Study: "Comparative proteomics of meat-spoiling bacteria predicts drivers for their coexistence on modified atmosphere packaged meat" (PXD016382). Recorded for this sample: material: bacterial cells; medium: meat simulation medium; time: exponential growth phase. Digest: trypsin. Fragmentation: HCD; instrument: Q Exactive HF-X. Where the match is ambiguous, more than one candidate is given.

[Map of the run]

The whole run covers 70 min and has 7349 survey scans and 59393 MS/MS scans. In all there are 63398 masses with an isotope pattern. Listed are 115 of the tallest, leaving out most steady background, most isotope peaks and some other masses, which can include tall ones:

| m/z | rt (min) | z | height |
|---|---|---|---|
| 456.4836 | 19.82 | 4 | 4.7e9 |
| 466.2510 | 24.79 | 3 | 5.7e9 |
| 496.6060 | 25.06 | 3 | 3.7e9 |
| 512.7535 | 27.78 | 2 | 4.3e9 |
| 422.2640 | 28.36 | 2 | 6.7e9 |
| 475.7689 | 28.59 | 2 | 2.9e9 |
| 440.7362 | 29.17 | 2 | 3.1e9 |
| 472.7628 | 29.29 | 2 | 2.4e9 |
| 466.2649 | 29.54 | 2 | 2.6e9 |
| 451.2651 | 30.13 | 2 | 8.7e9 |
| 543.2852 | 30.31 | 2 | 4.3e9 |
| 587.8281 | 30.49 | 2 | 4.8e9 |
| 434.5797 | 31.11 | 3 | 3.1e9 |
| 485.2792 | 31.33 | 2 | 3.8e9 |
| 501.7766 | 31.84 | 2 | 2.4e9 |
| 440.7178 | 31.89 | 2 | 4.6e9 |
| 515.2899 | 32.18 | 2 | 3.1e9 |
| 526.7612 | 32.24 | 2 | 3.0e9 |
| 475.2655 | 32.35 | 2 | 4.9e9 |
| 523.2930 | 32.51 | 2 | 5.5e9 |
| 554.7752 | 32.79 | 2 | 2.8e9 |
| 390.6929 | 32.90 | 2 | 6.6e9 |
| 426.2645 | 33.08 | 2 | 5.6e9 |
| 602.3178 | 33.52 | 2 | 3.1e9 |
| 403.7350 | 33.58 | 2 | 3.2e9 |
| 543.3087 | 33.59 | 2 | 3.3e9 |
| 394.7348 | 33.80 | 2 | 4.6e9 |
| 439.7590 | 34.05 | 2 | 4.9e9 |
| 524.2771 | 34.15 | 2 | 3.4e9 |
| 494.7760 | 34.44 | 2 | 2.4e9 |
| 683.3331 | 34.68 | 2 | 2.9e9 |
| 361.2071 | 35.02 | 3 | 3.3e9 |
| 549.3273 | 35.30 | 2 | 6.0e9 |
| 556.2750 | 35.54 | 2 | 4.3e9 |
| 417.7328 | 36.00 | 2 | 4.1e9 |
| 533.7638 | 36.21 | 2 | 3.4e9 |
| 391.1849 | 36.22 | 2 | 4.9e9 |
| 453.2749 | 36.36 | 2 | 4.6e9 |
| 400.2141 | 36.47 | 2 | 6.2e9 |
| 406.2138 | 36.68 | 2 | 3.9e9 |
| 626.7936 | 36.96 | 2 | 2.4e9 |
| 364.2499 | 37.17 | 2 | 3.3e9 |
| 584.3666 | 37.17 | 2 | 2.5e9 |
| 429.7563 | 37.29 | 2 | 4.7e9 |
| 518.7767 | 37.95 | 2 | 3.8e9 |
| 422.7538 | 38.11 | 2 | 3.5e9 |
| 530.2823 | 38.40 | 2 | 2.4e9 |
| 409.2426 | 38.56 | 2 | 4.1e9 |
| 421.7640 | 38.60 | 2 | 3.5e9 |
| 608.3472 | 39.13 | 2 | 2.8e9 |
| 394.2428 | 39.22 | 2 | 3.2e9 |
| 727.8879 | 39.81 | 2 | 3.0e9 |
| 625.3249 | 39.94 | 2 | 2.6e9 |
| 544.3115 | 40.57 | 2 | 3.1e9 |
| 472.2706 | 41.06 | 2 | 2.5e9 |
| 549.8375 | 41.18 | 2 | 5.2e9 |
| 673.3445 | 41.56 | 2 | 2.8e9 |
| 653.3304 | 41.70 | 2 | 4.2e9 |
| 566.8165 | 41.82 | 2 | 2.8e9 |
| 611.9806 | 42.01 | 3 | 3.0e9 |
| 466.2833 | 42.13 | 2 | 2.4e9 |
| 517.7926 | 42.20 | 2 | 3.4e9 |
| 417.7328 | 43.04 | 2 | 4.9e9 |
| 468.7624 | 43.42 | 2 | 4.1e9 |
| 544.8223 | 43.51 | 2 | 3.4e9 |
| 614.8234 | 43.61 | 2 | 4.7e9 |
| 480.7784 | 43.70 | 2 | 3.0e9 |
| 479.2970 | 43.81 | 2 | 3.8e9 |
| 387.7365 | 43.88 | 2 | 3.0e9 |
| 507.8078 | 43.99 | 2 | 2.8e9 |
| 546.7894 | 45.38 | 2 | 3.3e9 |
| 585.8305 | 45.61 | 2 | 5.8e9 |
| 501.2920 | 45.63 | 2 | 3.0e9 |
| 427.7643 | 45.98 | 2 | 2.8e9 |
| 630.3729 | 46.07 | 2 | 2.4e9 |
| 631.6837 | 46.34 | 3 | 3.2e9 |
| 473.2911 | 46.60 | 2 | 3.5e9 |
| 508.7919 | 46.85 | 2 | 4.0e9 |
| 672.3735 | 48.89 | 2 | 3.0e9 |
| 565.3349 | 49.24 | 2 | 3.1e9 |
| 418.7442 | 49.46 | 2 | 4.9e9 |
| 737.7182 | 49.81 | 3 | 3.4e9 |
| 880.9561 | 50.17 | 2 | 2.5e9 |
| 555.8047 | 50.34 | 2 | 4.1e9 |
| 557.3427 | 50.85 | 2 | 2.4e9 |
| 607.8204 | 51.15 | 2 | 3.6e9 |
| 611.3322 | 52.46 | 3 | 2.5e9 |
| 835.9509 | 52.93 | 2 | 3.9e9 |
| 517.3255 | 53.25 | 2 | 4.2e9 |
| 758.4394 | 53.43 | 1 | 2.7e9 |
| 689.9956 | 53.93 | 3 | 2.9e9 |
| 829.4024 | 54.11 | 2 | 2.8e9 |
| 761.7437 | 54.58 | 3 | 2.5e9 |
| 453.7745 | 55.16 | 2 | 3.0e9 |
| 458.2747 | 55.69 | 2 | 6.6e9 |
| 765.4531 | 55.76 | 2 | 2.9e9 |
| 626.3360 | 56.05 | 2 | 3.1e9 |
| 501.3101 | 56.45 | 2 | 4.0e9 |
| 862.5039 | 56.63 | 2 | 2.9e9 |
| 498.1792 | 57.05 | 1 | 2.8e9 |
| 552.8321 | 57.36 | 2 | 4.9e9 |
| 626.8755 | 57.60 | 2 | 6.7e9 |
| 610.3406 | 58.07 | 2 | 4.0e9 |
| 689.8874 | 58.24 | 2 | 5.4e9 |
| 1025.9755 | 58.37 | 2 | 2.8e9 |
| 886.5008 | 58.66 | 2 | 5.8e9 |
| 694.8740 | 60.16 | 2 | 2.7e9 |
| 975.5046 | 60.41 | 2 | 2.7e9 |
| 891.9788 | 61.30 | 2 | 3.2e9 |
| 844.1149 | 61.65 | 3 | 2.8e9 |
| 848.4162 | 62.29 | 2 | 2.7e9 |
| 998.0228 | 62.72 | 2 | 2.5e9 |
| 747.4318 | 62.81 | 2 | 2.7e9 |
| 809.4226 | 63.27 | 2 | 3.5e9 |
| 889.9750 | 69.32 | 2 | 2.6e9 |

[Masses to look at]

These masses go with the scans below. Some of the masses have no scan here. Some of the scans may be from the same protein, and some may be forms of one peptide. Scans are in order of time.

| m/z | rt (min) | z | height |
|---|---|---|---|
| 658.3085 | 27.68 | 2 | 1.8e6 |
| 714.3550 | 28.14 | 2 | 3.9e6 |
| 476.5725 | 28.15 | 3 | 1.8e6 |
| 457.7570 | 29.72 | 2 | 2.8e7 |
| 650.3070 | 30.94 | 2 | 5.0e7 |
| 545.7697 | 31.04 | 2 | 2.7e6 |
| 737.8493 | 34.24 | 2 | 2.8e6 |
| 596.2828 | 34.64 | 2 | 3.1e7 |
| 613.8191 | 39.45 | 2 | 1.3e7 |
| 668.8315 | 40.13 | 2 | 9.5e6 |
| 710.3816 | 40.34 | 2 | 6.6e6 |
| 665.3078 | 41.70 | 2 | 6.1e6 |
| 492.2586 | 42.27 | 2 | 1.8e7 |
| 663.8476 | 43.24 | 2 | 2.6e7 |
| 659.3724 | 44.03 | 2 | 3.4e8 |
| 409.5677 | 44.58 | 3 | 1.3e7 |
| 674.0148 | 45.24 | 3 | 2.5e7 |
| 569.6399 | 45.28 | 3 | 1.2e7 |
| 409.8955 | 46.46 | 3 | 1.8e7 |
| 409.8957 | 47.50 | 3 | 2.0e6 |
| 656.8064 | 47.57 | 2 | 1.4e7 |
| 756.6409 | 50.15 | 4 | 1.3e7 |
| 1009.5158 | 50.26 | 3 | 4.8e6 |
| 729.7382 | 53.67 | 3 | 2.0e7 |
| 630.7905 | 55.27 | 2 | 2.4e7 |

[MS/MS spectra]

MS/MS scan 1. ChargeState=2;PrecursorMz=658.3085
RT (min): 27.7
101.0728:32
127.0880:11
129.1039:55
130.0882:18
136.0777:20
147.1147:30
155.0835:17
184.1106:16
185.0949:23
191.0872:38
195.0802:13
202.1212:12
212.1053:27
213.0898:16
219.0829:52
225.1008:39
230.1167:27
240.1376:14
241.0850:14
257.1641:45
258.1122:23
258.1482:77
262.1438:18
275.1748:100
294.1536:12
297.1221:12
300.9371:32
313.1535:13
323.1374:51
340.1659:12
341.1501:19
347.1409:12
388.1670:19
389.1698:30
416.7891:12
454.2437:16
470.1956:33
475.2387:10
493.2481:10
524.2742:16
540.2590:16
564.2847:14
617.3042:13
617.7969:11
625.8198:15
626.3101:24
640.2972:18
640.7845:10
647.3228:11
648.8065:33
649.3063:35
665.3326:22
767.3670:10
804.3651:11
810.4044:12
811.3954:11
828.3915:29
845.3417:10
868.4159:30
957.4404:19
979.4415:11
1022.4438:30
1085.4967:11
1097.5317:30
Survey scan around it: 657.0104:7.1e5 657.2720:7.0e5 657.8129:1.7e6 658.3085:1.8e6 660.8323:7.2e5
Annotated peaks: 101.0728 [Imm-Q], 129.1039 [y1-H2O], 130.0882 [y1-NH3], 136.0777 [Imm-Y], 147.1147 [y1], 155.0835 [b2-CH4SO], 191.0872 [a2], 219.0829 [b2], 262.1438 [y2], 524.2742 [y4], 540.2590 [y9-H2O^2+], 767.3670 [y6], 868.4159 [y7], 979.4415 [y8-NH3], 1097.5317 [y9]
Candidate: M[Oxidation]ATQTQDYVDK
P(correct): 90%
Source protein: LTA synthase family protein (C122C_0978, A0A9Q3SXR4)

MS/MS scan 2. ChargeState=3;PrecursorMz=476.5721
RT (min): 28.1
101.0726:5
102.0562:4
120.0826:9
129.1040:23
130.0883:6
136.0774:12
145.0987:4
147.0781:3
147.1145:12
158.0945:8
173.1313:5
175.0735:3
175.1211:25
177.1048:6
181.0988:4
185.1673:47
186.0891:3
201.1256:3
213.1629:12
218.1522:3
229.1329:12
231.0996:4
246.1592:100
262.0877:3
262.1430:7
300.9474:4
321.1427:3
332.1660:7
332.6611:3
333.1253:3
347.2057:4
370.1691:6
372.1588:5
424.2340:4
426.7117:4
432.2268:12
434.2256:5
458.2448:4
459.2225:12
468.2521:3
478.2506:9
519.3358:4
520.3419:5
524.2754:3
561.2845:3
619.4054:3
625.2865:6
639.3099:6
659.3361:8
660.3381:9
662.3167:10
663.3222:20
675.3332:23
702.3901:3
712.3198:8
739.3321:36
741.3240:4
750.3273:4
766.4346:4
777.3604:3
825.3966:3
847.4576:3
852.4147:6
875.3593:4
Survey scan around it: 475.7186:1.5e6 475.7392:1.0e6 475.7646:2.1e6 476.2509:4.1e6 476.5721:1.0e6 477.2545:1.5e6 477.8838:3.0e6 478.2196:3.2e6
Against scan 1, the neutral mass is about 112.09 Da heavier. Shared peaks include scan 1's y1, y2 and y4.
Annotated peaks: 101.0726 [Imm-Q], 129.1040 [y1-H2O], 130.0883 [y1-NH3], 136.0774 [Imm-Y], 147.1145 [y1], 262.1430 [y2], 432.2268 [b4], 524.2754 [y4], 639.3099 [y5], 750.3273 [y6-NH3]
Candidate: KMATQTQDYVDK
P(correct): 90%
Source protein: LTA synthase family protein (C122C_0978, A0A9Q3SXR4)

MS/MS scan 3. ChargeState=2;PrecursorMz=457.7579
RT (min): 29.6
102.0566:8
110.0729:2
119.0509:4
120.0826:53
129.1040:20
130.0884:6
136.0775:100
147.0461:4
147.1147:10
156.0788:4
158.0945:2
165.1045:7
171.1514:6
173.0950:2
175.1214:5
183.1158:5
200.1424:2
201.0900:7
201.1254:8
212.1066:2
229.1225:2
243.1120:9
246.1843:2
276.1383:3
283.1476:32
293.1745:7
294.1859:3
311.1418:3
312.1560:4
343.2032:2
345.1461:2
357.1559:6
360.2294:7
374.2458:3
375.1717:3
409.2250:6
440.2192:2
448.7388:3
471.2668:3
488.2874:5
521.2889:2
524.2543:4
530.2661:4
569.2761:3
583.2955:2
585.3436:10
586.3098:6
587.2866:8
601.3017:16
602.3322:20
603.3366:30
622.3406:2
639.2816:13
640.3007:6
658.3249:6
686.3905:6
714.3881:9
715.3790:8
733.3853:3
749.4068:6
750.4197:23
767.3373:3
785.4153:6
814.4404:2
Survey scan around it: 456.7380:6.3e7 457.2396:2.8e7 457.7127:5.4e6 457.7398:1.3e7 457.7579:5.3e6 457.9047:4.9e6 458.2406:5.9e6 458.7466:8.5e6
Annotated peaks: 102.0566 [a1], 129.1040 [y1-H2O], 130.0884 [y1-NH3], 147.1147 [y1], 201.1254 [a2], 229.1225 [b2], 293.1745 [y5^2+], 312.1560 [b3-H2O], 374.2458 [y3], 471.2668 [y4-NH3], 488.2874 [y4], 585.3436 [y5], 686.3905 [y6]
Candidate: EVTPNLNK
P(correct): 90%
Source protein: LTA synthase family protein (C122C_0978, A0A9Q3SXR4)
Apparently also in the isolation window: FQDDAYR, 2+, precursor 457.71. Ions: 175.1214 [y1], 276.1383 [b2], 409.2250 [y3], 524.2543 [y4], 639.2816 [y5], 767.3373 [y6]

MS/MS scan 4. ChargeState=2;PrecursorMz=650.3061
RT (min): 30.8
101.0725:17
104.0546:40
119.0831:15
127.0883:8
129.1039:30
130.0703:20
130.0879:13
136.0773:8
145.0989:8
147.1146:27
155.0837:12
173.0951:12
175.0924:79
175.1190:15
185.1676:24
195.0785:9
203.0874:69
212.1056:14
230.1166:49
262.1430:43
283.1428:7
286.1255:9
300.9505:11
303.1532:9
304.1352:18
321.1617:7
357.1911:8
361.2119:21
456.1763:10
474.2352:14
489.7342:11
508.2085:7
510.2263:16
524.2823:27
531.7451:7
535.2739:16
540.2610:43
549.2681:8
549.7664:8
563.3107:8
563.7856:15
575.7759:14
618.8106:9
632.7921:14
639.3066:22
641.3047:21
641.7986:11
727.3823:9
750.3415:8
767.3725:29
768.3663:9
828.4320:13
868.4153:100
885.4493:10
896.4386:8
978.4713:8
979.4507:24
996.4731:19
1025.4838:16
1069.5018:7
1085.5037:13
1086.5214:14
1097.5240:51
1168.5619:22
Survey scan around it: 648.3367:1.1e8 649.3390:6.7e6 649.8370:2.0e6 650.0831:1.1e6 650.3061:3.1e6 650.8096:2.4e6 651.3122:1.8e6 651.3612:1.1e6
Against scan 1, the neutral mass is about 16.00 Da lighter. The peaks in common include that scan's y1, y2, y4, y6, y7 and y9.
Annotated peaks: 101.0725 [Imm-Q], 104.0546 [Imm-M], 129.1039 [y1-H2O], 130.0879 [y1-NH3], 136.0773 [Imm-Y], 145.0989 [internal AT-CO], 147.1146 [y1], 155.0837 [internal AT-H2O], 173.0951 [internal AT], 175.0924 [a2], 203.0874 [b2], 212.1056 [internal TQ-H2O], 230.1166 [internal TQ], 262.1430 [y2], 286.1255 [b3-H2O], 304.1352 [b3], 361.2119 [y3], 489.7342 [y8-H2O^2+], 508.2085 [internal TQDY], 524.2823 [y4], 540.2610 [y9-H2O^2+], 549.2681 [y9^2+], 549.7664 [y9^2+ isotope], 575.7759 [y10-H2O^2+], 639.3066 [y5], 641.3047 [parent-H2O^2+], 641.7986 [parent-NH3^2+], 750.3415 [y6-NH3], 767.3725 [y6], 868.4153 [y7], 978.4713 [y8-H2O], 979.4507 [y8-NH3], 996.4731 [y8], 1097.5240 [y9], 1168.5619 [y10]
Candidate: MATQTQDYVDK
P(correct): 99%
Source protein: LTA synthase family protein (C122C_0978, A0A9Q3SXR4)

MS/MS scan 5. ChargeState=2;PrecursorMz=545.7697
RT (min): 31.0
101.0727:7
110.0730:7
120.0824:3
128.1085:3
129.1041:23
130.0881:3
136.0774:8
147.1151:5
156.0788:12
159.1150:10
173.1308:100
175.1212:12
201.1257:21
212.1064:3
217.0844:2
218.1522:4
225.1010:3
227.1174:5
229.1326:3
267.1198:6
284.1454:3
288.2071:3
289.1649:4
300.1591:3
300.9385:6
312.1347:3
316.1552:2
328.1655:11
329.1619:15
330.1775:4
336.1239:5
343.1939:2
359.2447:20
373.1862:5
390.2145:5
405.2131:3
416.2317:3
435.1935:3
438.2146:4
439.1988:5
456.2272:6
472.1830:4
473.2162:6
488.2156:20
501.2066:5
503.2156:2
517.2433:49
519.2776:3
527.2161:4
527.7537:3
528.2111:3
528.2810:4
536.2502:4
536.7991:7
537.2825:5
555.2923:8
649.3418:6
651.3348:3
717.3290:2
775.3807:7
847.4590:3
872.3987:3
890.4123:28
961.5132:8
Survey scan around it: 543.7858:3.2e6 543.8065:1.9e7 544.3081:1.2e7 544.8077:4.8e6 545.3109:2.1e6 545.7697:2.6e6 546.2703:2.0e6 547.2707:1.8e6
Annotated peaks: 101.0727 [Imm-Q], 110.0730 [Imm-H], 136.0774 [Imm-Y], 156.0788 [y1], 173.1308 [a2], 201.1257 [b2], 227.1174 [y2], 316.1552 [b3], 328.1655 [y3], 336.1239 [internal DGY], 435.1935 [internal VDGY], 438.2146 [y4-H2O], 439.1988 [y4-NH3], 456.2272 [y4], 536.2502 [b5], 537.2825 [y5-H2O], 555.2923 [y5], 775.3807 [y7], 872.3987 [y8-H2O], 890.4123 [y8]
Candidate: TVDGYVQTAH
P(correct): 99%
Source protein: LTA synthase family protein (C122C_0978, A0A9Q3SXR4)

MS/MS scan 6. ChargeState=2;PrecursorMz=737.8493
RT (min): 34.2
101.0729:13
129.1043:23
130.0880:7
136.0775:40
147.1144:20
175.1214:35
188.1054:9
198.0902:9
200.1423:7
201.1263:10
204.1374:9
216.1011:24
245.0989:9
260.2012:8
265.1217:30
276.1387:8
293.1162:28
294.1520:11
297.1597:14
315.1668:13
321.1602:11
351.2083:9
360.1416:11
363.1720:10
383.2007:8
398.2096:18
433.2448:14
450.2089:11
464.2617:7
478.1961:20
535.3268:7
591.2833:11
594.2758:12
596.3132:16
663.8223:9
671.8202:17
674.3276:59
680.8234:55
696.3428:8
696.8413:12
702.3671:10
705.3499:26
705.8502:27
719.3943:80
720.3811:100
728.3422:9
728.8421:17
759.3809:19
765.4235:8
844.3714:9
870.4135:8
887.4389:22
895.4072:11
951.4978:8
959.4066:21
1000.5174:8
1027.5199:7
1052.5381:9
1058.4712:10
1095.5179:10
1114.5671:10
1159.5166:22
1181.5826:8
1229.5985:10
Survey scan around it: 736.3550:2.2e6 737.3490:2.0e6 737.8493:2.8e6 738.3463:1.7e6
Annotated peaks: 101.0729 [Imm-Q], 129.1043 [y1-H2O], 130.0880 [y1-NH3], 136.0775 [Imm-Y], 147.1144 [y1], 245.0989 [b2], 433.2448 [y4], 596.3132 [y5], 663.8223 [y11^2+], 705.3499 [parent-CH4SO^2+], 705.8502 [parent-CH4SO^2+ isotope], 728.3422 [parent-H2O^2+], 728.8421 [parent-NH3^2+], 759.3809 [y6], 870.4135 [y7-NH3], 887.4389 [y7], 1000.5174 [y8], 1114.5671 [y9], 1229.5985 [y10]
Candidate: M[Oxidation]PDNIQYYGTQK selected as M+1
P(correct): 90%
Other possibilities: MP[Oxidation]DNIQYYGTQK selected as M+1 [5%]
Too few site-determining ions to place the modification firmly.
Source protein: LTA synthase family protein (C122C_0978, A0A9Q3SXR4)

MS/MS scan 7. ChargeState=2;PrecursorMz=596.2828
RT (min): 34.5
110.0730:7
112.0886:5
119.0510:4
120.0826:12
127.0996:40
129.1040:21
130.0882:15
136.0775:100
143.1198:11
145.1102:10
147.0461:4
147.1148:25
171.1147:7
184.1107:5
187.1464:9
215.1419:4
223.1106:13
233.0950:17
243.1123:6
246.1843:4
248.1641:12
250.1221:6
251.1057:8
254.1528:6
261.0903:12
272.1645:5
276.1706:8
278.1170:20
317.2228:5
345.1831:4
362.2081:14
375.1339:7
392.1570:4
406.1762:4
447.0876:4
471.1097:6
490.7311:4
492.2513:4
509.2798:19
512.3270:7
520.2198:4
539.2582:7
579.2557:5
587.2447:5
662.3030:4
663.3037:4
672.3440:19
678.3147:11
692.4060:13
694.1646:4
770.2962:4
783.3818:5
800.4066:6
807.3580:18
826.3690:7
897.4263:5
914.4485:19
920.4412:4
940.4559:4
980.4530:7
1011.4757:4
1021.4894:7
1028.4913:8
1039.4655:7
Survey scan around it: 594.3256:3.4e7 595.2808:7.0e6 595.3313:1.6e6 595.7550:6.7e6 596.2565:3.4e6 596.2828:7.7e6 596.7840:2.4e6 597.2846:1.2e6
Annotated peaks: 120.0826 [Imm-F], 129.1040 [y1-H2O], 130.0882 [y1-NH3], 136.0775 [Imm-Y], 147.1148 [y1], 243.1123 [internal NQ], 248.1641 [y2], 250.1221 [a2], 261.0903 [b2-NH3], 278.1170 [b2], 345.1831 [y3-NH3], 362.2081 [y3], 375.1339 [b3-NH3], 392.1570 [b3], 406.1762 [internal NQY], 492.2513 [y4-NH3], 509.2798 [y4], 520.2198 [b4], 672.3440 [y5], 783.3818 [y6-NH3], 800.4066 [y6], 897.4263 [y7-NH3], 914.4485 [y7], 1011.4757 [y8-NH3], 1028.4913 [y8]
Candidate: YNNQYFNTK
P(correct): 99%
Source protein: LTA synthase family protein (C122C_0978, A0A9Q3SXR4)

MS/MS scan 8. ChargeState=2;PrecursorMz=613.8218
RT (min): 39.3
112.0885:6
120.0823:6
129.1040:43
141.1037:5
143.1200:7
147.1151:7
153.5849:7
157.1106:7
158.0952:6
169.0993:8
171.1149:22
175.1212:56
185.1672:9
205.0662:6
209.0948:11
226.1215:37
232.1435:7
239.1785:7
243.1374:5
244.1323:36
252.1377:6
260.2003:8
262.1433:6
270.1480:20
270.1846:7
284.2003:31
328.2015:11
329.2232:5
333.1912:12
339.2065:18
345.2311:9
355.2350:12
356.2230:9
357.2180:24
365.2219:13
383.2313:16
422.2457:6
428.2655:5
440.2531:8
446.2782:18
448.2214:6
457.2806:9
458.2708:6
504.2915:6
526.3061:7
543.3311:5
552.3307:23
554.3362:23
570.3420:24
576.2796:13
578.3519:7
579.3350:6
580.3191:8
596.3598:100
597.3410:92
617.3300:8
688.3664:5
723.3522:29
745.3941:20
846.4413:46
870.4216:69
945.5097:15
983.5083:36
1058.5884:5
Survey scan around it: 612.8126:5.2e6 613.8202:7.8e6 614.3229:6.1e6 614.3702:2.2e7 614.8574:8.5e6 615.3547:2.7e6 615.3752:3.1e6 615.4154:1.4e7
Annotated peaks: 112.0885 [Imm-R-NH3], 120.0823 [Imm-F], 157.1106 [y1-H2O], 158.0952 [y1-NH3], 175.1212 [y1], 226.1215 [b2-H2O], 244.1323 [b2], 329.2232 [a3], 333.1912 [y3], 339.2065 [b3-H2O], 357.2180 [b3], 448.2214 [y4], 504.2915 [b4], 576.2796 [y5], 723.3522 [y6], 870.4216 [y7], 983.5083 [y8]
Candidate: DKIFFQDSAR
P(correct): 99%
Source protein: LTA synthase family protein (C122C_0978, A0A9Q3SXR4)

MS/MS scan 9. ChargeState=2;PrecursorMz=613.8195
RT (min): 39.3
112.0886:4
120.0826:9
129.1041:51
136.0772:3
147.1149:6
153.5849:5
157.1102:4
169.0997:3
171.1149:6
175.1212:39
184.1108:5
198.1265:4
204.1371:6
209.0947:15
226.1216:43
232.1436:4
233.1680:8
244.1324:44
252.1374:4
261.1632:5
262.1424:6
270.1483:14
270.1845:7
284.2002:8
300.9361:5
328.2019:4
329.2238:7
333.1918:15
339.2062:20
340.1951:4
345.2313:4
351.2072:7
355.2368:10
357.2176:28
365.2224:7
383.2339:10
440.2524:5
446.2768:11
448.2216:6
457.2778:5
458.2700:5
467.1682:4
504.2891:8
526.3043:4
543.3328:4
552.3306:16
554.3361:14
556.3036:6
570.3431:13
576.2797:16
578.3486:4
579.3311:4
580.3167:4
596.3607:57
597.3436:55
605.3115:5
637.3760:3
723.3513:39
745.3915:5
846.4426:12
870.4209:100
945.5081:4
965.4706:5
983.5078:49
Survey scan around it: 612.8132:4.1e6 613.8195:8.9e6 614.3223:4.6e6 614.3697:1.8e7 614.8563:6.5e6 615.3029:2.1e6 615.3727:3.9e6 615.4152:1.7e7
Same precursor as scan 8 and at about the same time. Shared peaks include that scan's b4, y1, y3, y4, y5, y6, y7 and y8.
Annotated peaks: 112.0886 [Imm-R-NH3], 120.0826 [Imm-F], 157.1102 [y1-H2O], 175.1212 [y1], 226.1216 [b2-H2O], 233.1680 [internal IF-CO], 244.1324 [b2], 261.1632 [internal IF], 329.2238 [a3], 333.1918 [y3], 339.2062 [b3-H2O], 340.1951 [b3-NH3], 357.2176 [b3], 448.2216 [y4], 504.2891 [b4], 556.3036 [y9^2+], 576.2797 [y5], 605.3115 [parent-NH3^2+], 723.3513 [y6], 870.4209 [y7], 983.5078 [y8]
Candidate: DKIFFQDSAR
P(correct): 99%
Source protein: LTA synthase family protein (C122C_0978, A0A9Q3SXR4)

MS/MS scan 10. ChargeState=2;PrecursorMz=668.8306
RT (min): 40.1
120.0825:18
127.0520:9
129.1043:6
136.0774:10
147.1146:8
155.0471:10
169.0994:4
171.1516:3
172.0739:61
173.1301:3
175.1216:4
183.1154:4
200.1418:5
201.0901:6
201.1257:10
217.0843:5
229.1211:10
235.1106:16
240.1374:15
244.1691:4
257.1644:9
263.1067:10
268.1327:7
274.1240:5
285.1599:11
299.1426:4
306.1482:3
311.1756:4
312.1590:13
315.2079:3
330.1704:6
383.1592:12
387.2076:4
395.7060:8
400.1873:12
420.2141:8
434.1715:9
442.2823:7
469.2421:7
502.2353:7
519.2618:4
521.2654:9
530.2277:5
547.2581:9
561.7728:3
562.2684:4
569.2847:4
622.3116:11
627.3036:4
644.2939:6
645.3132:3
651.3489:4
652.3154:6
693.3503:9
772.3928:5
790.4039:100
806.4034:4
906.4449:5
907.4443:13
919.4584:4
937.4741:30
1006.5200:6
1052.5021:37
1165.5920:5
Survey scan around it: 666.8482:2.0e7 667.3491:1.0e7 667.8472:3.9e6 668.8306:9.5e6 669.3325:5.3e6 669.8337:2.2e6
Annotated peaks: 120.0825 [Imm-F], 129.1043 [y1-H2O], 147.1146 [y1], 155.0471 [b2-NH3], 169.0994 [internal PA], 172.0739 [b2], 201.1257 [internal ID-CO], 229.1211 [internal ID], 235.1106 [internal DF-CO], 257.1644 [a3], 263.1067 [internal DF], 268.1327 [b3-NH3], 285.1599 [b3], 383.1592 [b4-NH3], 395.7060 [y8^2+], 400.1873 [b4], 420.2141 [y4], 469.2421 [y9^2+], 519.2618 [a5], 521.2654 [y5], 530.2277 [b5-NH3], 547.2581 [b5], 622.3116 [y6], 693.3503 [y7], 772.3928 [y8-H2O], 790.4039 [y8], 919.4584 [y9-H2O], 937.4741 [y9], 1052.5021 [y10], 1165.5920 [y11]
Candidate: GNIDFPATTTGDK
P(correct): 99%
Source protein: LTA synthase family protein (C122C_0978, A0A9Q3SXR4)

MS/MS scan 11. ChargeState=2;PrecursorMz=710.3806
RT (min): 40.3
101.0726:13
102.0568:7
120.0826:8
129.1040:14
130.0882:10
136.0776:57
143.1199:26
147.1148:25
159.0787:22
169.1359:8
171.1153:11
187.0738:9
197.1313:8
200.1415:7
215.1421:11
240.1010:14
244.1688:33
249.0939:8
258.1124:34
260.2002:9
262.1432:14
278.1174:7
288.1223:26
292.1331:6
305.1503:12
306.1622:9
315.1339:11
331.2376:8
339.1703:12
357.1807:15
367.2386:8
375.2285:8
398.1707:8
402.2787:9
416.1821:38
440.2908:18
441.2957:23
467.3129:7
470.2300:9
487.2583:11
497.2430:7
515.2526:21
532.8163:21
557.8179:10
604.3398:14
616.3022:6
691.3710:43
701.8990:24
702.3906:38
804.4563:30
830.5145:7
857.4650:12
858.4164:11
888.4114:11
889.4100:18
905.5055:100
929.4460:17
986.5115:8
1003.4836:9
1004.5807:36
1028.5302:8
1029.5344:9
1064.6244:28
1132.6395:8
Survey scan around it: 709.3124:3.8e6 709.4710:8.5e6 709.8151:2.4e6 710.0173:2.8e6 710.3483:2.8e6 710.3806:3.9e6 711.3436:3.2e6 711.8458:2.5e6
Annotated peaks: 101.0726 [Imm-Q], 102.0568 [Imm-E], 129.1040 [y1-H2O], 130.0882 [y1-NH3], 147.1148 [y1], 159.0787 [b2], 258.1124 [internal DAA], 260.2002 [y2], 288.1223 [b3], 315.1339 [internal GEQ], 331.2376 [y3], 339.1703 [internal EQV-H2O], 357.1807 [internal EQV], 398.1707 [b4-H2O], 402.2787 [y4], 416.1821 [b4], 487.2583 [a5], 497.2430 [b5-H2O], 515.2526 [b5], 557.8179 [y11-H2O^2+], 604.3398 [y6], 616.3022 [b6], 691.3710 [y7], 804.4563 [y8], 905.5055 [y9], 1004.5807 [y10], 1132.6395 [y11]
Candidate: TGEQVTLSSDAALK
P(correct): 99%
Source protein: LTA synthase family protein (C122C_0978, A0A9Q3SXR4)

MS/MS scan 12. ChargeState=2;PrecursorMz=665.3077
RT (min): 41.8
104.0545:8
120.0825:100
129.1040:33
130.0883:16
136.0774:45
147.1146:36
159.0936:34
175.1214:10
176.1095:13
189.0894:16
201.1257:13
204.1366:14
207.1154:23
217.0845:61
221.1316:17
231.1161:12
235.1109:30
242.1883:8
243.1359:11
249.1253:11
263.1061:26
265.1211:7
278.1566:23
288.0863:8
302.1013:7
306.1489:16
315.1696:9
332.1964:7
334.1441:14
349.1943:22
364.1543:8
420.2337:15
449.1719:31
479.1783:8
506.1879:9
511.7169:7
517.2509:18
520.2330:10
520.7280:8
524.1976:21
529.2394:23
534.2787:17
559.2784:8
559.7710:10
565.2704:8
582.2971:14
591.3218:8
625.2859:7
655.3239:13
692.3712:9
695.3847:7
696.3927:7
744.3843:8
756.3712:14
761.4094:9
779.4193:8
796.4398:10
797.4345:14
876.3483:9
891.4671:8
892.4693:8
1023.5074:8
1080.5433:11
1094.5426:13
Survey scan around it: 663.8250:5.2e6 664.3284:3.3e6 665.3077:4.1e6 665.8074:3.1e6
Annotated peaks: 104.0545 [Imm-M], 129.1040 [y1-H2O], 130.0883 [y1-NH3], 136.0774 [Imm-Y], 147.1146 [y1], 159.0936 [Imm-W], 288.0863 [b3], 655.3239 [y5], 756.3712 [y6], 1023.5074 [y8-H2O]
Candidate: DGDWVTPTYM[Oxidation]K selected as M+1
P(correct): 40%
Other possibilities: DGDWVTP[Oxidation]TYMK selected as M+1 [5%]
Too few site-determining ions to place the modification firmly.
Source protein: LTA synthase family protein (C122C_0978, A0A9Q3SXR4), if the peptide is right

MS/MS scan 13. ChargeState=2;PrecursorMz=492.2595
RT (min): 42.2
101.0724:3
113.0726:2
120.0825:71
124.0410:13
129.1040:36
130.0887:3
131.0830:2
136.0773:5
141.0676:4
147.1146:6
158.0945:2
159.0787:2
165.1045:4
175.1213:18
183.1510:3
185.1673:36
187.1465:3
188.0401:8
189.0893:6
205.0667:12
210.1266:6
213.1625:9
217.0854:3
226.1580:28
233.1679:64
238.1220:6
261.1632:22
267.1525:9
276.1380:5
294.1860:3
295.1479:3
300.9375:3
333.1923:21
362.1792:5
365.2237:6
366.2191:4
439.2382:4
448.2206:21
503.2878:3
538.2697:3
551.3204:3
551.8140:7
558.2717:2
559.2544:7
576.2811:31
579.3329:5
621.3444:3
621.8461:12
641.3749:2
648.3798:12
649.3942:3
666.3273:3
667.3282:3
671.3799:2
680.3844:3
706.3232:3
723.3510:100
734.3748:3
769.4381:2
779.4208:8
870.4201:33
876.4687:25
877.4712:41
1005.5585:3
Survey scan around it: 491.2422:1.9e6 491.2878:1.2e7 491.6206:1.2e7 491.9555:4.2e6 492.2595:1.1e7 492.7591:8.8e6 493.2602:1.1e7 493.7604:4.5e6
Against scan 9, this peptide measures about 243.12 Da lighter. Shared peaks include that scan's y1, y3, y4, y5, y6 and y7. Shifted by that mass: scan 9's b4 to 261.1632 (b2 here).
Annotated peaks: 101.0724 [Imm-Q], 120.0825 [Imm-F], 131.0830 [internal SA-CO], 141.0676 [internal SA-H2O], 158.0945 [y1-NH3], 159.0787 [internal SA], 175.1213 [y1], 233.1679 [a2], 261.1632 [b2], 267.1525 [internal FF-CO], 276.1380 [internal FQ], 295.1479 [internal FF], 333.1923 [y3], 362.1792 [y6^2+], 448.2206 [y4], 558.2717 [y5-H2O], 559.2544 [y5-NH3], 576.2811 [y5], 706.3232 [y6-NH3], 723.3510 [y6], 870.4201 [y7]
Candidate: IFFQDSAR
P(correct): 99%
Source protein: LTA synthase family protein (C122C_0978, A0A9Q3SXR4)

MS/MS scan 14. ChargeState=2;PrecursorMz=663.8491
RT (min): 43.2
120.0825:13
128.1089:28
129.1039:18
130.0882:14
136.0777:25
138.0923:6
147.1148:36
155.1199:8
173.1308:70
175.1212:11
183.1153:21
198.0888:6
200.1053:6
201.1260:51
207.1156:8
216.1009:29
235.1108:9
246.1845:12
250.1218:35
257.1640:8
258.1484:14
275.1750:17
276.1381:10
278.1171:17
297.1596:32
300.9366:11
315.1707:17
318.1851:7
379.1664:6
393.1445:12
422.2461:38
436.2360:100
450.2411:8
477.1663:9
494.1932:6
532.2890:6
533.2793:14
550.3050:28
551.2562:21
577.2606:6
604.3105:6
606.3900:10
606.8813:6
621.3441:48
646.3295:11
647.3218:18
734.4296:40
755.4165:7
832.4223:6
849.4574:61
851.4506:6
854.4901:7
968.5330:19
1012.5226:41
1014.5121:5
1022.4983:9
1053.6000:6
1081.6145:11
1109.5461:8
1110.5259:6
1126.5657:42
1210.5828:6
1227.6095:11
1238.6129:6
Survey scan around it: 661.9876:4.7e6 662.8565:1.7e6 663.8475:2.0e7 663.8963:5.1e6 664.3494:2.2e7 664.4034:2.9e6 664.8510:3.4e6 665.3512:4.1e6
Annotated peaks: 120.0825 [Imm-F], 129.1039 [y1-H2O], 130.0882 [y1-NH3], 136.0777 [Imm-Y], 147.1148 [y1], 173.1308 [a2], 183.1153 [b2-H2O], 198.0888 [internal TN-H2O], 200.1053 [internal AQ], 201.1260 [b2], 216.1009 [internal TN], 250.1218 [internal NY-CO], 257.1640 [y2-H2O], 258.1484 [y2-NH3], 275.1750 [y2], 276.1381 [internal QF], 278.1171 [internal NY], 297.1596 [b3-H2O], 315.1707 [b3], 379.1664 [internal TNY], 393.1445 [internal NYD], 422.2461 [y3], 494.1932 [internal TNYD], 533.2793 [y4-NH3], 550.3050 [y4], 604.3105 [y5-NH3], 621.3441 [y5], 734.4296 [y6], 849.4574 [y7], 1012.5226 [y8], 1109.5461 [y9-NH3], 1126.5657 [y9], 1210.5828 [y10-NH3], 1227.6095 [y10]
Candidate: VTNYDLAQFQK
P(correct): 99%
Source protein: LTA synthase family protein (C122C_0978, A0A9Q3SXR4)
Apparently also in the isolation window: DRVVVEGVNIVK, 2+, precursor 663.90. Ions: 246.1845 [y2], 755.4165 [b7], 854.4901 [b8], 968.5330 [b9], 1081.6145 [b10]

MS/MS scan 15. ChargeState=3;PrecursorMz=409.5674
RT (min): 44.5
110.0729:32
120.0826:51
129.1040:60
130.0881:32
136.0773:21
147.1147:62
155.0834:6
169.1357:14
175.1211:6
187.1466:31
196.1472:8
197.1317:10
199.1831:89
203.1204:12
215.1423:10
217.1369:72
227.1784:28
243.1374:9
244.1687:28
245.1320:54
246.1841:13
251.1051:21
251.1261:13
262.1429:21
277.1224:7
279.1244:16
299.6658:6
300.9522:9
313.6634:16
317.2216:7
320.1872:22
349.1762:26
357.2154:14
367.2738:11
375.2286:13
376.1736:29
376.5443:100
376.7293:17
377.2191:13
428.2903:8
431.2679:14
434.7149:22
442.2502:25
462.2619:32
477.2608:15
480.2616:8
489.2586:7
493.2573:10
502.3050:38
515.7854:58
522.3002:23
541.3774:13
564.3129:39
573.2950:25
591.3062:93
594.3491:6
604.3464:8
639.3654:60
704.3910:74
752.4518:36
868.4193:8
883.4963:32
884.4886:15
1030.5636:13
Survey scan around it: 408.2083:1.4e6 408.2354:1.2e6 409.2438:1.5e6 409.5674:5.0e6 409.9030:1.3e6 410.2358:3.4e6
Annotated peaks: 110.0729 [Imm-H], 120.0826 [Imm-F], 129.1040 [y1-H2O], 130.0881 [y1-NH3], 147.1147 [y1], 169.1357 [a2], 197.1317 [b2], 317.2216 [y3], 320.1872 [y6^2+], 376.1736 [internal PFM], 376.5443 [y10^3+], 376.7293 [y7^2+], 431.2679 [y4], 442.2502 [y8^2+], 489.2586 [internal PFMI], 502.3050 [y5], 515.7854 [y9^2+], 564.3129 [y10^2+], 639.3654 [y6], 752.4518 [y7], 883.4963 [y8], 1030.5636 [y9]
Candidate: VPFMIHANGLK
P(correct): 99%
Source protein: LTA synthase family protein (C122C_0978, A0A9Q3SXR4)

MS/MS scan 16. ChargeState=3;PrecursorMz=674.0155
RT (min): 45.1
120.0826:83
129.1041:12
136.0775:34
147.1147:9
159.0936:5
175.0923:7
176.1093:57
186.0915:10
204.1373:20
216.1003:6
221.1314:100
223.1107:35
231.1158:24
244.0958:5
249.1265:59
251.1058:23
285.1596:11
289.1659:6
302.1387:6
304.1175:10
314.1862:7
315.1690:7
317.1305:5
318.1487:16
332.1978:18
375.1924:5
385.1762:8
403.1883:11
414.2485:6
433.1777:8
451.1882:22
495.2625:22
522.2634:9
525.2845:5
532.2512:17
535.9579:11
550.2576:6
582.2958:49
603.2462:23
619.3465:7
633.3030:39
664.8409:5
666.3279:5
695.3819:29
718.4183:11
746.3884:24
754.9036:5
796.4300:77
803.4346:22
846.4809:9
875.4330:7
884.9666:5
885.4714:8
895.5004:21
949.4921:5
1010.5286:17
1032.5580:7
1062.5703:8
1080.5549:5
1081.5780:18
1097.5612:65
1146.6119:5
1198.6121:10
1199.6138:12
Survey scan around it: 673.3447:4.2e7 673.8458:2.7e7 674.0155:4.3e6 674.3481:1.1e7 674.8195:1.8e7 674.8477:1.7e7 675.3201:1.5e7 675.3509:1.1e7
Annotated peaks: 120.0826 [Imm-F], 129.1041 [y1-H2O], 136.0775 [Imm-Y], 147.1147 [y1], 223.1107 [a2], 251.1058 [b2], 314.1862 [internal ANK], 525.2845 [internal PNANK], 535.9579 [y15^3+], 746.3884 [y14-NH3^2+], 754.9036 [y14^2+], 803.4346 [y15^2+], 884.9666 [y16^2+], 885.4714 [y16^2+ isotope], 1081.5780 [y10]
Candidate: SYYPNANKPSFNVGYGLK selected as M+1
P(correct): 75%
Source protein: LTA synthase family protein (C122C_0978, A0A9Q3SXR4), if the peptide is right

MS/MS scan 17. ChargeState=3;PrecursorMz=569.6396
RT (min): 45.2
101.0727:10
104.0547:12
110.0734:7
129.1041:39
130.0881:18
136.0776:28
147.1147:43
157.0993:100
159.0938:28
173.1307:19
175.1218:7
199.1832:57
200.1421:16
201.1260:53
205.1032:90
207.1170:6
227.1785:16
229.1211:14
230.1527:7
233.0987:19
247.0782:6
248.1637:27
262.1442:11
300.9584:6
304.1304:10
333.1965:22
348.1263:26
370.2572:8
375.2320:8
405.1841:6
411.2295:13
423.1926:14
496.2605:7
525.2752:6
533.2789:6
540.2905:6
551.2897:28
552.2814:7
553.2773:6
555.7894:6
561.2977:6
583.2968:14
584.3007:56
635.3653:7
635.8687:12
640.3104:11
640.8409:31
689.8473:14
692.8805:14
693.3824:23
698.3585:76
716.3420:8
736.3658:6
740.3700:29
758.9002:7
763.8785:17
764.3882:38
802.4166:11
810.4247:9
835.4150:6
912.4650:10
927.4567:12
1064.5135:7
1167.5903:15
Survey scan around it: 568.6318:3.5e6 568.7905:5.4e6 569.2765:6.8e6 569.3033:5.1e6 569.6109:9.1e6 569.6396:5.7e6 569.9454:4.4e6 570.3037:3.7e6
Annotated peaks: 110.0734 [Imm-H], 129.1041 [y1-H2O], 130.0881 [y1-NH3], 136.0776 [Imm-Y], 147.1147 [y1], 199.1832 [a2], 227.1785 [b2], 262.1442 [y2], 375.2320 [y3], 640.3104 [y10^2+], 689.8473 [y11^2+], 740.3700 [y12^2+], 764.3882 [y6], 927.4567 [y7], 1064.5135 [y8]
Candidate: LLTVTNHYPYELDK selected as M+1
P(correct): 99%
Source protein: LTA synthase family protein (C122C_0978, A0A9Q3SXR4)

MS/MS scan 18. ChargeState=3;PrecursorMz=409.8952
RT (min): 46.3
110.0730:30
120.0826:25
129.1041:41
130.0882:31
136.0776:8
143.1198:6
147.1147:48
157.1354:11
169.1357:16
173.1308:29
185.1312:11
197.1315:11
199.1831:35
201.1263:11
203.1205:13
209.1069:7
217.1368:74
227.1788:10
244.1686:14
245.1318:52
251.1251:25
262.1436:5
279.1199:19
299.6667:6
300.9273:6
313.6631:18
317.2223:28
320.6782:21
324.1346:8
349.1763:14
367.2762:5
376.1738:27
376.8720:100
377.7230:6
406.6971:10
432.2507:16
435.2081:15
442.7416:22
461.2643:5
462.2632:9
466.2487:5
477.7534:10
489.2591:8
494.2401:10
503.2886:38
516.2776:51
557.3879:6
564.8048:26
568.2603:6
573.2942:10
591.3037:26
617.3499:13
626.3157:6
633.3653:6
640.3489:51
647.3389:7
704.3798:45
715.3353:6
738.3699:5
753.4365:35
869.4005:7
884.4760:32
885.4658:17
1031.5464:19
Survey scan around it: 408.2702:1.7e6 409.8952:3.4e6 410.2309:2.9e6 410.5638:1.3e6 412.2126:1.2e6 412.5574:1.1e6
Relative to scan 15, the neutral mass is about 0.98 Da heavier. The peaks in common include that scan's b2, y1 and y3. Shifted by that mass, divided by the ion's charge: scan 15's y4 to 432.2507, y5 to 503.2886, y6 to 640.3489, y6^2+ to 320.6782, y7 to 753.4365.
Annotated peaks: 110.0730 [Imm-H], 120.0826 [Imm-F], 129.1041 [y1-H2O], 130.0882 [y1-NH3], 147.1147 [y1], 169.1357 [a2], 197.1315 [b2], 317.2223 [y3], 320.6782 [y6^2+], 324.1346 [internal HAN[Deamidated]], 376.1738 [internal PFM], 376.8720 [y10^3+], 432.2507 [y4], 442.7416 [y8^2+], 489.2591 [internal PFMI], 503.2886 [y5], 516.2776 [y9^2+], 564.8048 [y10^2+], 626.3157 [internal PFMIH], 640.3489 [y6], 753.4365 [y7], 884.4760 [y8], 1031.5464 [y9]
Candidate: VPFMIHAN[Deamidated]GLK
P(correct): 99%
Source protein: LTA synthase family protein (C122C_0978, A0A9Q3SXR4)

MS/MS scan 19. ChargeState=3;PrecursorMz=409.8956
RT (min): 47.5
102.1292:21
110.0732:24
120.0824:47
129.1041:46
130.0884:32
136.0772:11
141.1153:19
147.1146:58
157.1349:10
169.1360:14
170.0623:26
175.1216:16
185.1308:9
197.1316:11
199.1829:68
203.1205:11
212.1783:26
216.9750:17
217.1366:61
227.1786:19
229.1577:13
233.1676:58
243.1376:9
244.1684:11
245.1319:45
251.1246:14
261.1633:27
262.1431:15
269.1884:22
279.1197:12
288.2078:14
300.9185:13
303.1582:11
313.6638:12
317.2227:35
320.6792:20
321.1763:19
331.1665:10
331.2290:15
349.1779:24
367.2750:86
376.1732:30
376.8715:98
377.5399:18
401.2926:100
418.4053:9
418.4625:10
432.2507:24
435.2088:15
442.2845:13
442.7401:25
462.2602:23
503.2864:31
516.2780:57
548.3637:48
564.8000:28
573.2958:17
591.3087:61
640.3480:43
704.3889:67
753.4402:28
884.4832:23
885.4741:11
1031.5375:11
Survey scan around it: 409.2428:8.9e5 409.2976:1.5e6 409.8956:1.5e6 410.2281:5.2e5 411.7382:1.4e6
The same precursor as scan 18. The peaks in common include that scan's y6^2+, y7, y8, y8^2+, y9, y9^2+, y10^2+ and y10^3+.
Annotated peaks: 110.0732 [Imm-H], 120.0824 [Imm-F], 129.1041 [y1-H2O], 130.0884 [y1-NH3], 147.1146 [y1], 169.1360 [a2], 197.1316 [b2], 317.2227 [y3], 320.6792 [y6^2+], 376.1732 [internal PFM], 376.8715 [y10^3+], 432.2507 [y4], 442.7401 [y8^2+], 503.2864 [y5], 516.2780 [y9^2+], 564.8000 [y10^2+], 640.3480 [y6], 753.4402 [y7], 884.4832 [y8], 1031.5375 [y9]
Candidate: VPFMIHAN[Deamidated]GLK
P(correct): 99%
Source protein: LTA synthase family protein (C122C_0978, A0A9Q3SXR4)

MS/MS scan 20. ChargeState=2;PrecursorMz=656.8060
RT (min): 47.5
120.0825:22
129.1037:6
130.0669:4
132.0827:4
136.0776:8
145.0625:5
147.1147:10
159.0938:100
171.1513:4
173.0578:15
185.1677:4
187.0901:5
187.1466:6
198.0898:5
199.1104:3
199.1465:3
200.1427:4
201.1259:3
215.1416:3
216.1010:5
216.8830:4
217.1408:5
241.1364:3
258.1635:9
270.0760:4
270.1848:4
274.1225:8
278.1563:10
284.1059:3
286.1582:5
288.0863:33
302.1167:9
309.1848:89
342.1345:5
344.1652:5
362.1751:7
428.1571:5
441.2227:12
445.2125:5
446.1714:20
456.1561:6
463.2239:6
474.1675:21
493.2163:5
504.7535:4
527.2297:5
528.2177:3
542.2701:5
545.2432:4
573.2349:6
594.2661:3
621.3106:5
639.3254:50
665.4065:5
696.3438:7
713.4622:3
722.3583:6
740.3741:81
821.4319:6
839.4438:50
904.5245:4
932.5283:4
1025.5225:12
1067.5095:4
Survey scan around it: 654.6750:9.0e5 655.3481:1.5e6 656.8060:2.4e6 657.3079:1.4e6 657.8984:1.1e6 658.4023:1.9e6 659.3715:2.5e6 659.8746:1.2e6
Annotated peaks: 129.1037 [y1-H2O], 136.0776 [Imm-Y], 145.0625 [a2], 147.1147 [y1], 159.0938 [Imm-W], 173.0578 [b2], 199.1104 [internal TP], 201.1259 [internal VT], 258.1635 [internal WV-CO], 270.0760 [b3-H2O], 274.1225 [internal DW-CO], 278.1563 [y2], 286.1582 [internal WV], 288.0863 [b3], 302.1167 [internal DW], 362.1751 [y6-NH3^2+], 441.2227 [y3], 446.1714 [a4], 456.1561 [b4-H2O], 463.2239 [internal TPTY], 474.1675 [b4], 493.2163 [internal PTYM], 504.7535 [y8-NH3^2+], 542.2701 [y4], 545.2432 [a5], 573.2349 [b5], 621.3106 [y5-H2O], 639.3254 [y5], 722.3583 [y6-H2O], 740.3741 [y6], 821.4319 [y7-H2O], 839.4438 [y7], 1025.5225 [y8]
Candidate: DGDWVTPTYMK
P(correct): 99%
Source protein: LTA synthase family protein (C122C_0978, A0A9Q3SXR4)

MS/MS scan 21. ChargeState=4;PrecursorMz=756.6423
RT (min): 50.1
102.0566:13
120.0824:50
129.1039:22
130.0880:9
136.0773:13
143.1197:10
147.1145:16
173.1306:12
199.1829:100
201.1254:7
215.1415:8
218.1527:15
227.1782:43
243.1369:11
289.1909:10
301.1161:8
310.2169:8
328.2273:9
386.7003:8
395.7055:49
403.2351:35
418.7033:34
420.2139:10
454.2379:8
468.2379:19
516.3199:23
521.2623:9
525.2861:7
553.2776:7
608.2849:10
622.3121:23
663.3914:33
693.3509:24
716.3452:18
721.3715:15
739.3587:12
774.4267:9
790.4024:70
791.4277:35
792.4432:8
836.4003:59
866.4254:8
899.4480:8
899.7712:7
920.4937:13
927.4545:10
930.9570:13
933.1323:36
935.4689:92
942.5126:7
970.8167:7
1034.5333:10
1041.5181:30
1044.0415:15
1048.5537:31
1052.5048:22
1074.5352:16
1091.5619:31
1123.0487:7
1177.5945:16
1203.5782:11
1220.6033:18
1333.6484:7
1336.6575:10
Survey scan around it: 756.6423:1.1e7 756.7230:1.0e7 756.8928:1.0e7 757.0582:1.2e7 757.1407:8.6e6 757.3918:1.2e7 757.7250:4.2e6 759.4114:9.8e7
Compared with scan 10, the neutral mass is about 1686.89 Da heavier. The peaks in common include that scan's y1, y4, y5, y6, y7, y8, y8^2+ and y10.
Annotated peaks: 102.0566 [Imm-E], 120.0824 [Imm-F], 129.1039 [y1-H2O], 130.0880 [y1-NH3], 136.0773 [Imm-Y], 147.1145 [y1], 173.1306 [internal TV-CO], 199.1829 [a2], 201.1254 [internal TV], 215.1415 [internal LT], 227.1782 [b2], 243.1369 [internal EL], 310.2169 [b3-H2O], 328.2273 [b3], 386.7003 [y8-H2O^2+], 395.7055 [y8^2+], 420.2139 [y4], 521.2623 [y5], 622.3121 [y6], 693.3509 [y7], 790.4024 [y8], 866.4254 [y23^3+], 899.4480 [y24^3+], 933.1323 [y25^3+], 942.5126 [b8], 970.8167 [y26^3+], 1041.5181 [y19^2+], 1044.0415 [b18^2+], 1052.5048 [y10], 1123.0487 [y20^2+], 1336.6575 [y13]
Candidate: LLTVTNHYPYELDKGNIDFPATTTGDK
P(correct): 99%
Source protein: LTA synthase family protein (C122C_0978, A0A9Q3SXR4)

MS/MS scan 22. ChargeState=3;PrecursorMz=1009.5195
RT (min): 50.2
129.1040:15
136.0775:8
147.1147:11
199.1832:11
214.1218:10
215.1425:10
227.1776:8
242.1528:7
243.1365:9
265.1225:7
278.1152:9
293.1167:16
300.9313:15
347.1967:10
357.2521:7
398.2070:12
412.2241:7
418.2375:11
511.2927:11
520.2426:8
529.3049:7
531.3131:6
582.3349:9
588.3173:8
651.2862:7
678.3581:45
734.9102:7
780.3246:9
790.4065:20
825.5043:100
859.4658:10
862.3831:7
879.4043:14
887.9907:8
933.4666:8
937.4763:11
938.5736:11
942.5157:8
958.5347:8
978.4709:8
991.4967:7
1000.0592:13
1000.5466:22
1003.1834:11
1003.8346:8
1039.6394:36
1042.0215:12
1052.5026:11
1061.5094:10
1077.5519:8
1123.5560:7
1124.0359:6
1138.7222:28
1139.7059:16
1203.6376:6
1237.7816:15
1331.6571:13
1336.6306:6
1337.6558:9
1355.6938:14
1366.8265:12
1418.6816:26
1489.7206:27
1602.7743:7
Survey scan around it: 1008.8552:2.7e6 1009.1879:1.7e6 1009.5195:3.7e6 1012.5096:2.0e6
Annotated peaks: 129.1040 [y1-H2O], 136.0775 [Imm-Y], 147.1147 [y1], 199.1832 [a2], 227.1776 [b2], 790.4065 [y8], 937.4763 [y9], 942.5157 [b8], 1003.1834 [parent-NH3^3+], 1042.0215 [y19^2+], 1052.5026 [y10], 1123.5560 [y20^2+], 1337.6558 [y13]
Candidate: LLTVTNHYPYELDKGN[Deamidated]IDFPATTTGDK selected as M+2
P(correct): 85%
Other possibilities: LLTVTNHYPYELDKGNIDFPATTTGDK selected as M+3 [5%]
The extra dalton could be deamidation or an isotope peak.
Source protein: LTA synthase family protein (C122C_0978, A0A9Q3SXR4)

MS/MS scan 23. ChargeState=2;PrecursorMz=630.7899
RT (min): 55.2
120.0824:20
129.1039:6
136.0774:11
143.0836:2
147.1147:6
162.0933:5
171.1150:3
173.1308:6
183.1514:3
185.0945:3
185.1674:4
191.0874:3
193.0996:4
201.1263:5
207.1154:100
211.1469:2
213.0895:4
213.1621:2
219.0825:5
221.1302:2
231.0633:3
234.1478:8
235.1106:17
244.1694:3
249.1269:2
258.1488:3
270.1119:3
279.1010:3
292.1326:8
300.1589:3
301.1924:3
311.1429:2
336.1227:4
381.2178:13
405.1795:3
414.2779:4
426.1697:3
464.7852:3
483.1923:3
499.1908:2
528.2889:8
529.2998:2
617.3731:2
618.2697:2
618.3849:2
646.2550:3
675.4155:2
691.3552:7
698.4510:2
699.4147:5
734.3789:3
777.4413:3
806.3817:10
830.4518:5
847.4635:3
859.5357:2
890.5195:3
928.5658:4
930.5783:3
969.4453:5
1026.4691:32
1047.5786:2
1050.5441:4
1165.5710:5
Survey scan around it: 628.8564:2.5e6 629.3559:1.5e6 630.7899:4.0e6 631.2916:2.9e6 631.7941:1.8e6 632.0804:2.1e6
Annotated peaks: 120.0824 [Imm-F], 129.1039 [y1-H2O], 136.0774 [Imm-Y], 147.1147 [y1], 207.1154 [a2], 234.1478 [y2], 235.1106 [b2], 279.1010 [internal YD], 292.1326 [b3], 311.1429 [internal YF], 336.1227 [internal GYD], 381.2178 [y3], 426.1697 [internal DYF], 483.1923 [internal FGYD], 499.1908 [internal GYDY], 528.2889 [y4], 691.3552 [y5], 806.3817 [y6], 969.4453 [y7], 1026.4691 [y8]
Candidate: SFGYDYFFSK
P(correct): 99%
Source protein: LTA synthase family protein (C122C_0978, A0A9Q3SXR4)

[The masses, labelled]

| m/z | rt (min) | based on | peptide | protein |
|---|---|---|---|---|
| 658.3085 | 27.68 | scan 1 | M[Oxidation]ATQTQDYVDK | LTA synthase family protein (A0A9Q3SXR4) |
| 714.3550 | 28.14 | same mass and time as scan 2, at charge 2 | KMATQTQDYVDK | LTA synthase family protein (A0A9Q3SXR4) |
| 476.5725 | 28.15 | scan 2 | KMATQTQDYVDK | LTA synthase family protein (A0A9Q3SXR4) |
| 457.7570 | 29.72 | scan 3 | EVTPNLNK | LTA synthase family protein (A0A9Q3SXR4) |
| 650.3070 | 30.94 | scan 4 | MATQTQDYVDK | LTA synthase family protein (A0A9Q3SXR4) |
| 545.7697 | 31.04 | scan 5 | TVDGYVQTAH | LTA synthase family protein (A0A9Q3SXR4) |
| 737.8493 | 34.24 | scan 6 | M[Oxidation]PDNIQYYGTQK selected as M+1 (site uncertain) | LTA synthase family protein (A0A9Q3SXR4) |
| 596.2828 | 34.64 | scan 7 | YNNQYFNTK | LTA synthase family protein (A0A9Q3SXR4) |
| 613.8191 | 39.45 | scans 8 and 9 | DKIFFQDSAR | LTA synthase family protein (A0A9Q3SXR4) |
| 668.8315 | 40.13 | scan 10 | GNIDFPATTTGDK | LTA synthase family protein (A0A9Q3SXR4) |
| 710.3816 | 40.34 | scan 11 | TGEQVTLSSDAALK | LTA synthase family protein (A0A9Q3SXR4) |
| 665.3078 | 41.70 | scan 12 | DGDWVTPTYM[Oxidation]K selected as M+1 (only a guess) | LTA synthase family protein (A0A9Q3SXR4), if the peptide is right |
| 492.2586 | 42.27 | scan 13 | IFFQDSAR | LTA synthase family protein (A0A9Q3SXR4) |
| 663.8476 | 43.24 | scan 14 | VTNYDLAQFQK | LTA synthase family protein (A0A9Q3SXR4) |
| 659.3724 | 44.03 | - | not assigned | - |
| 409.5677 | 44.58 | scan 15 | VPFMIHANGLK | LTA synthase family protein (A0A9Q3SXR4) |
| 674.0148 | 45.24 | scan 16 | SYYPNANKPSFNVGYGLK selected as M+1 (uncertain) | LTA synthase family protein (A0A9Q3SXR4), if the peptide is right |
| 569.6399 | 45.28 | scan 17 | LLTVTNHYPYELDK selected as M+1 | LTA synthase family protein (A0A9Q3SXR4) |
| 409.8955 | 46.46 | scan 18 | VPFMIHAN[Deamidated]GLK | LTA synthase family protein (A0A9Q3SXR4) |
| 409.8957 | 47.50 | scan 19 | VPFMIHAN[Deamidated]GLK | LTA synthase family protein (A0A9Q3SXR4) |
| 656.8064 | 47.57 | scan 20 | DGDWVTPTYMK | LTA synthase family protein (A0A9Q3SXR4) |
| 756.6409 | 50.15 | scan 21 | LLTVTNHYPYELDKGNIDFPATTTGDK | LTA synthase family protein (A0A9Q3SXR4) |
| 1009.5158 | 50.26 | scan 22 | LLTVTNHYPYELDKGN[Deamidated]IDFPATTTGDK selected as M+2 | LTA synthase family protein (A0A9Q3SXR4) |
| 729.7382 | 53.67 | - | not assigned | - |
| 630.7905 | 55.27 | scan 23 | SFGYDYFFSK | LTA synthase family protein (A0A9Q3SXR4) |

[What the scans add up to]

- Scans 1, 2, 3, 4, 5, 6, 7, 8, 9, 10, 11, 13, 14, 15, 17, 18, 19, 20, 21, 22 and 23: 16 peptides of LTA synthase family protein (C122C_0978, A0A9Q3SXR4). These scans cover residues 253-264, 289-296, 380-389, 408-417, 430-466, 516-537 and 585-630 of its 721 residues. Scans 12 and 16 may belong here too.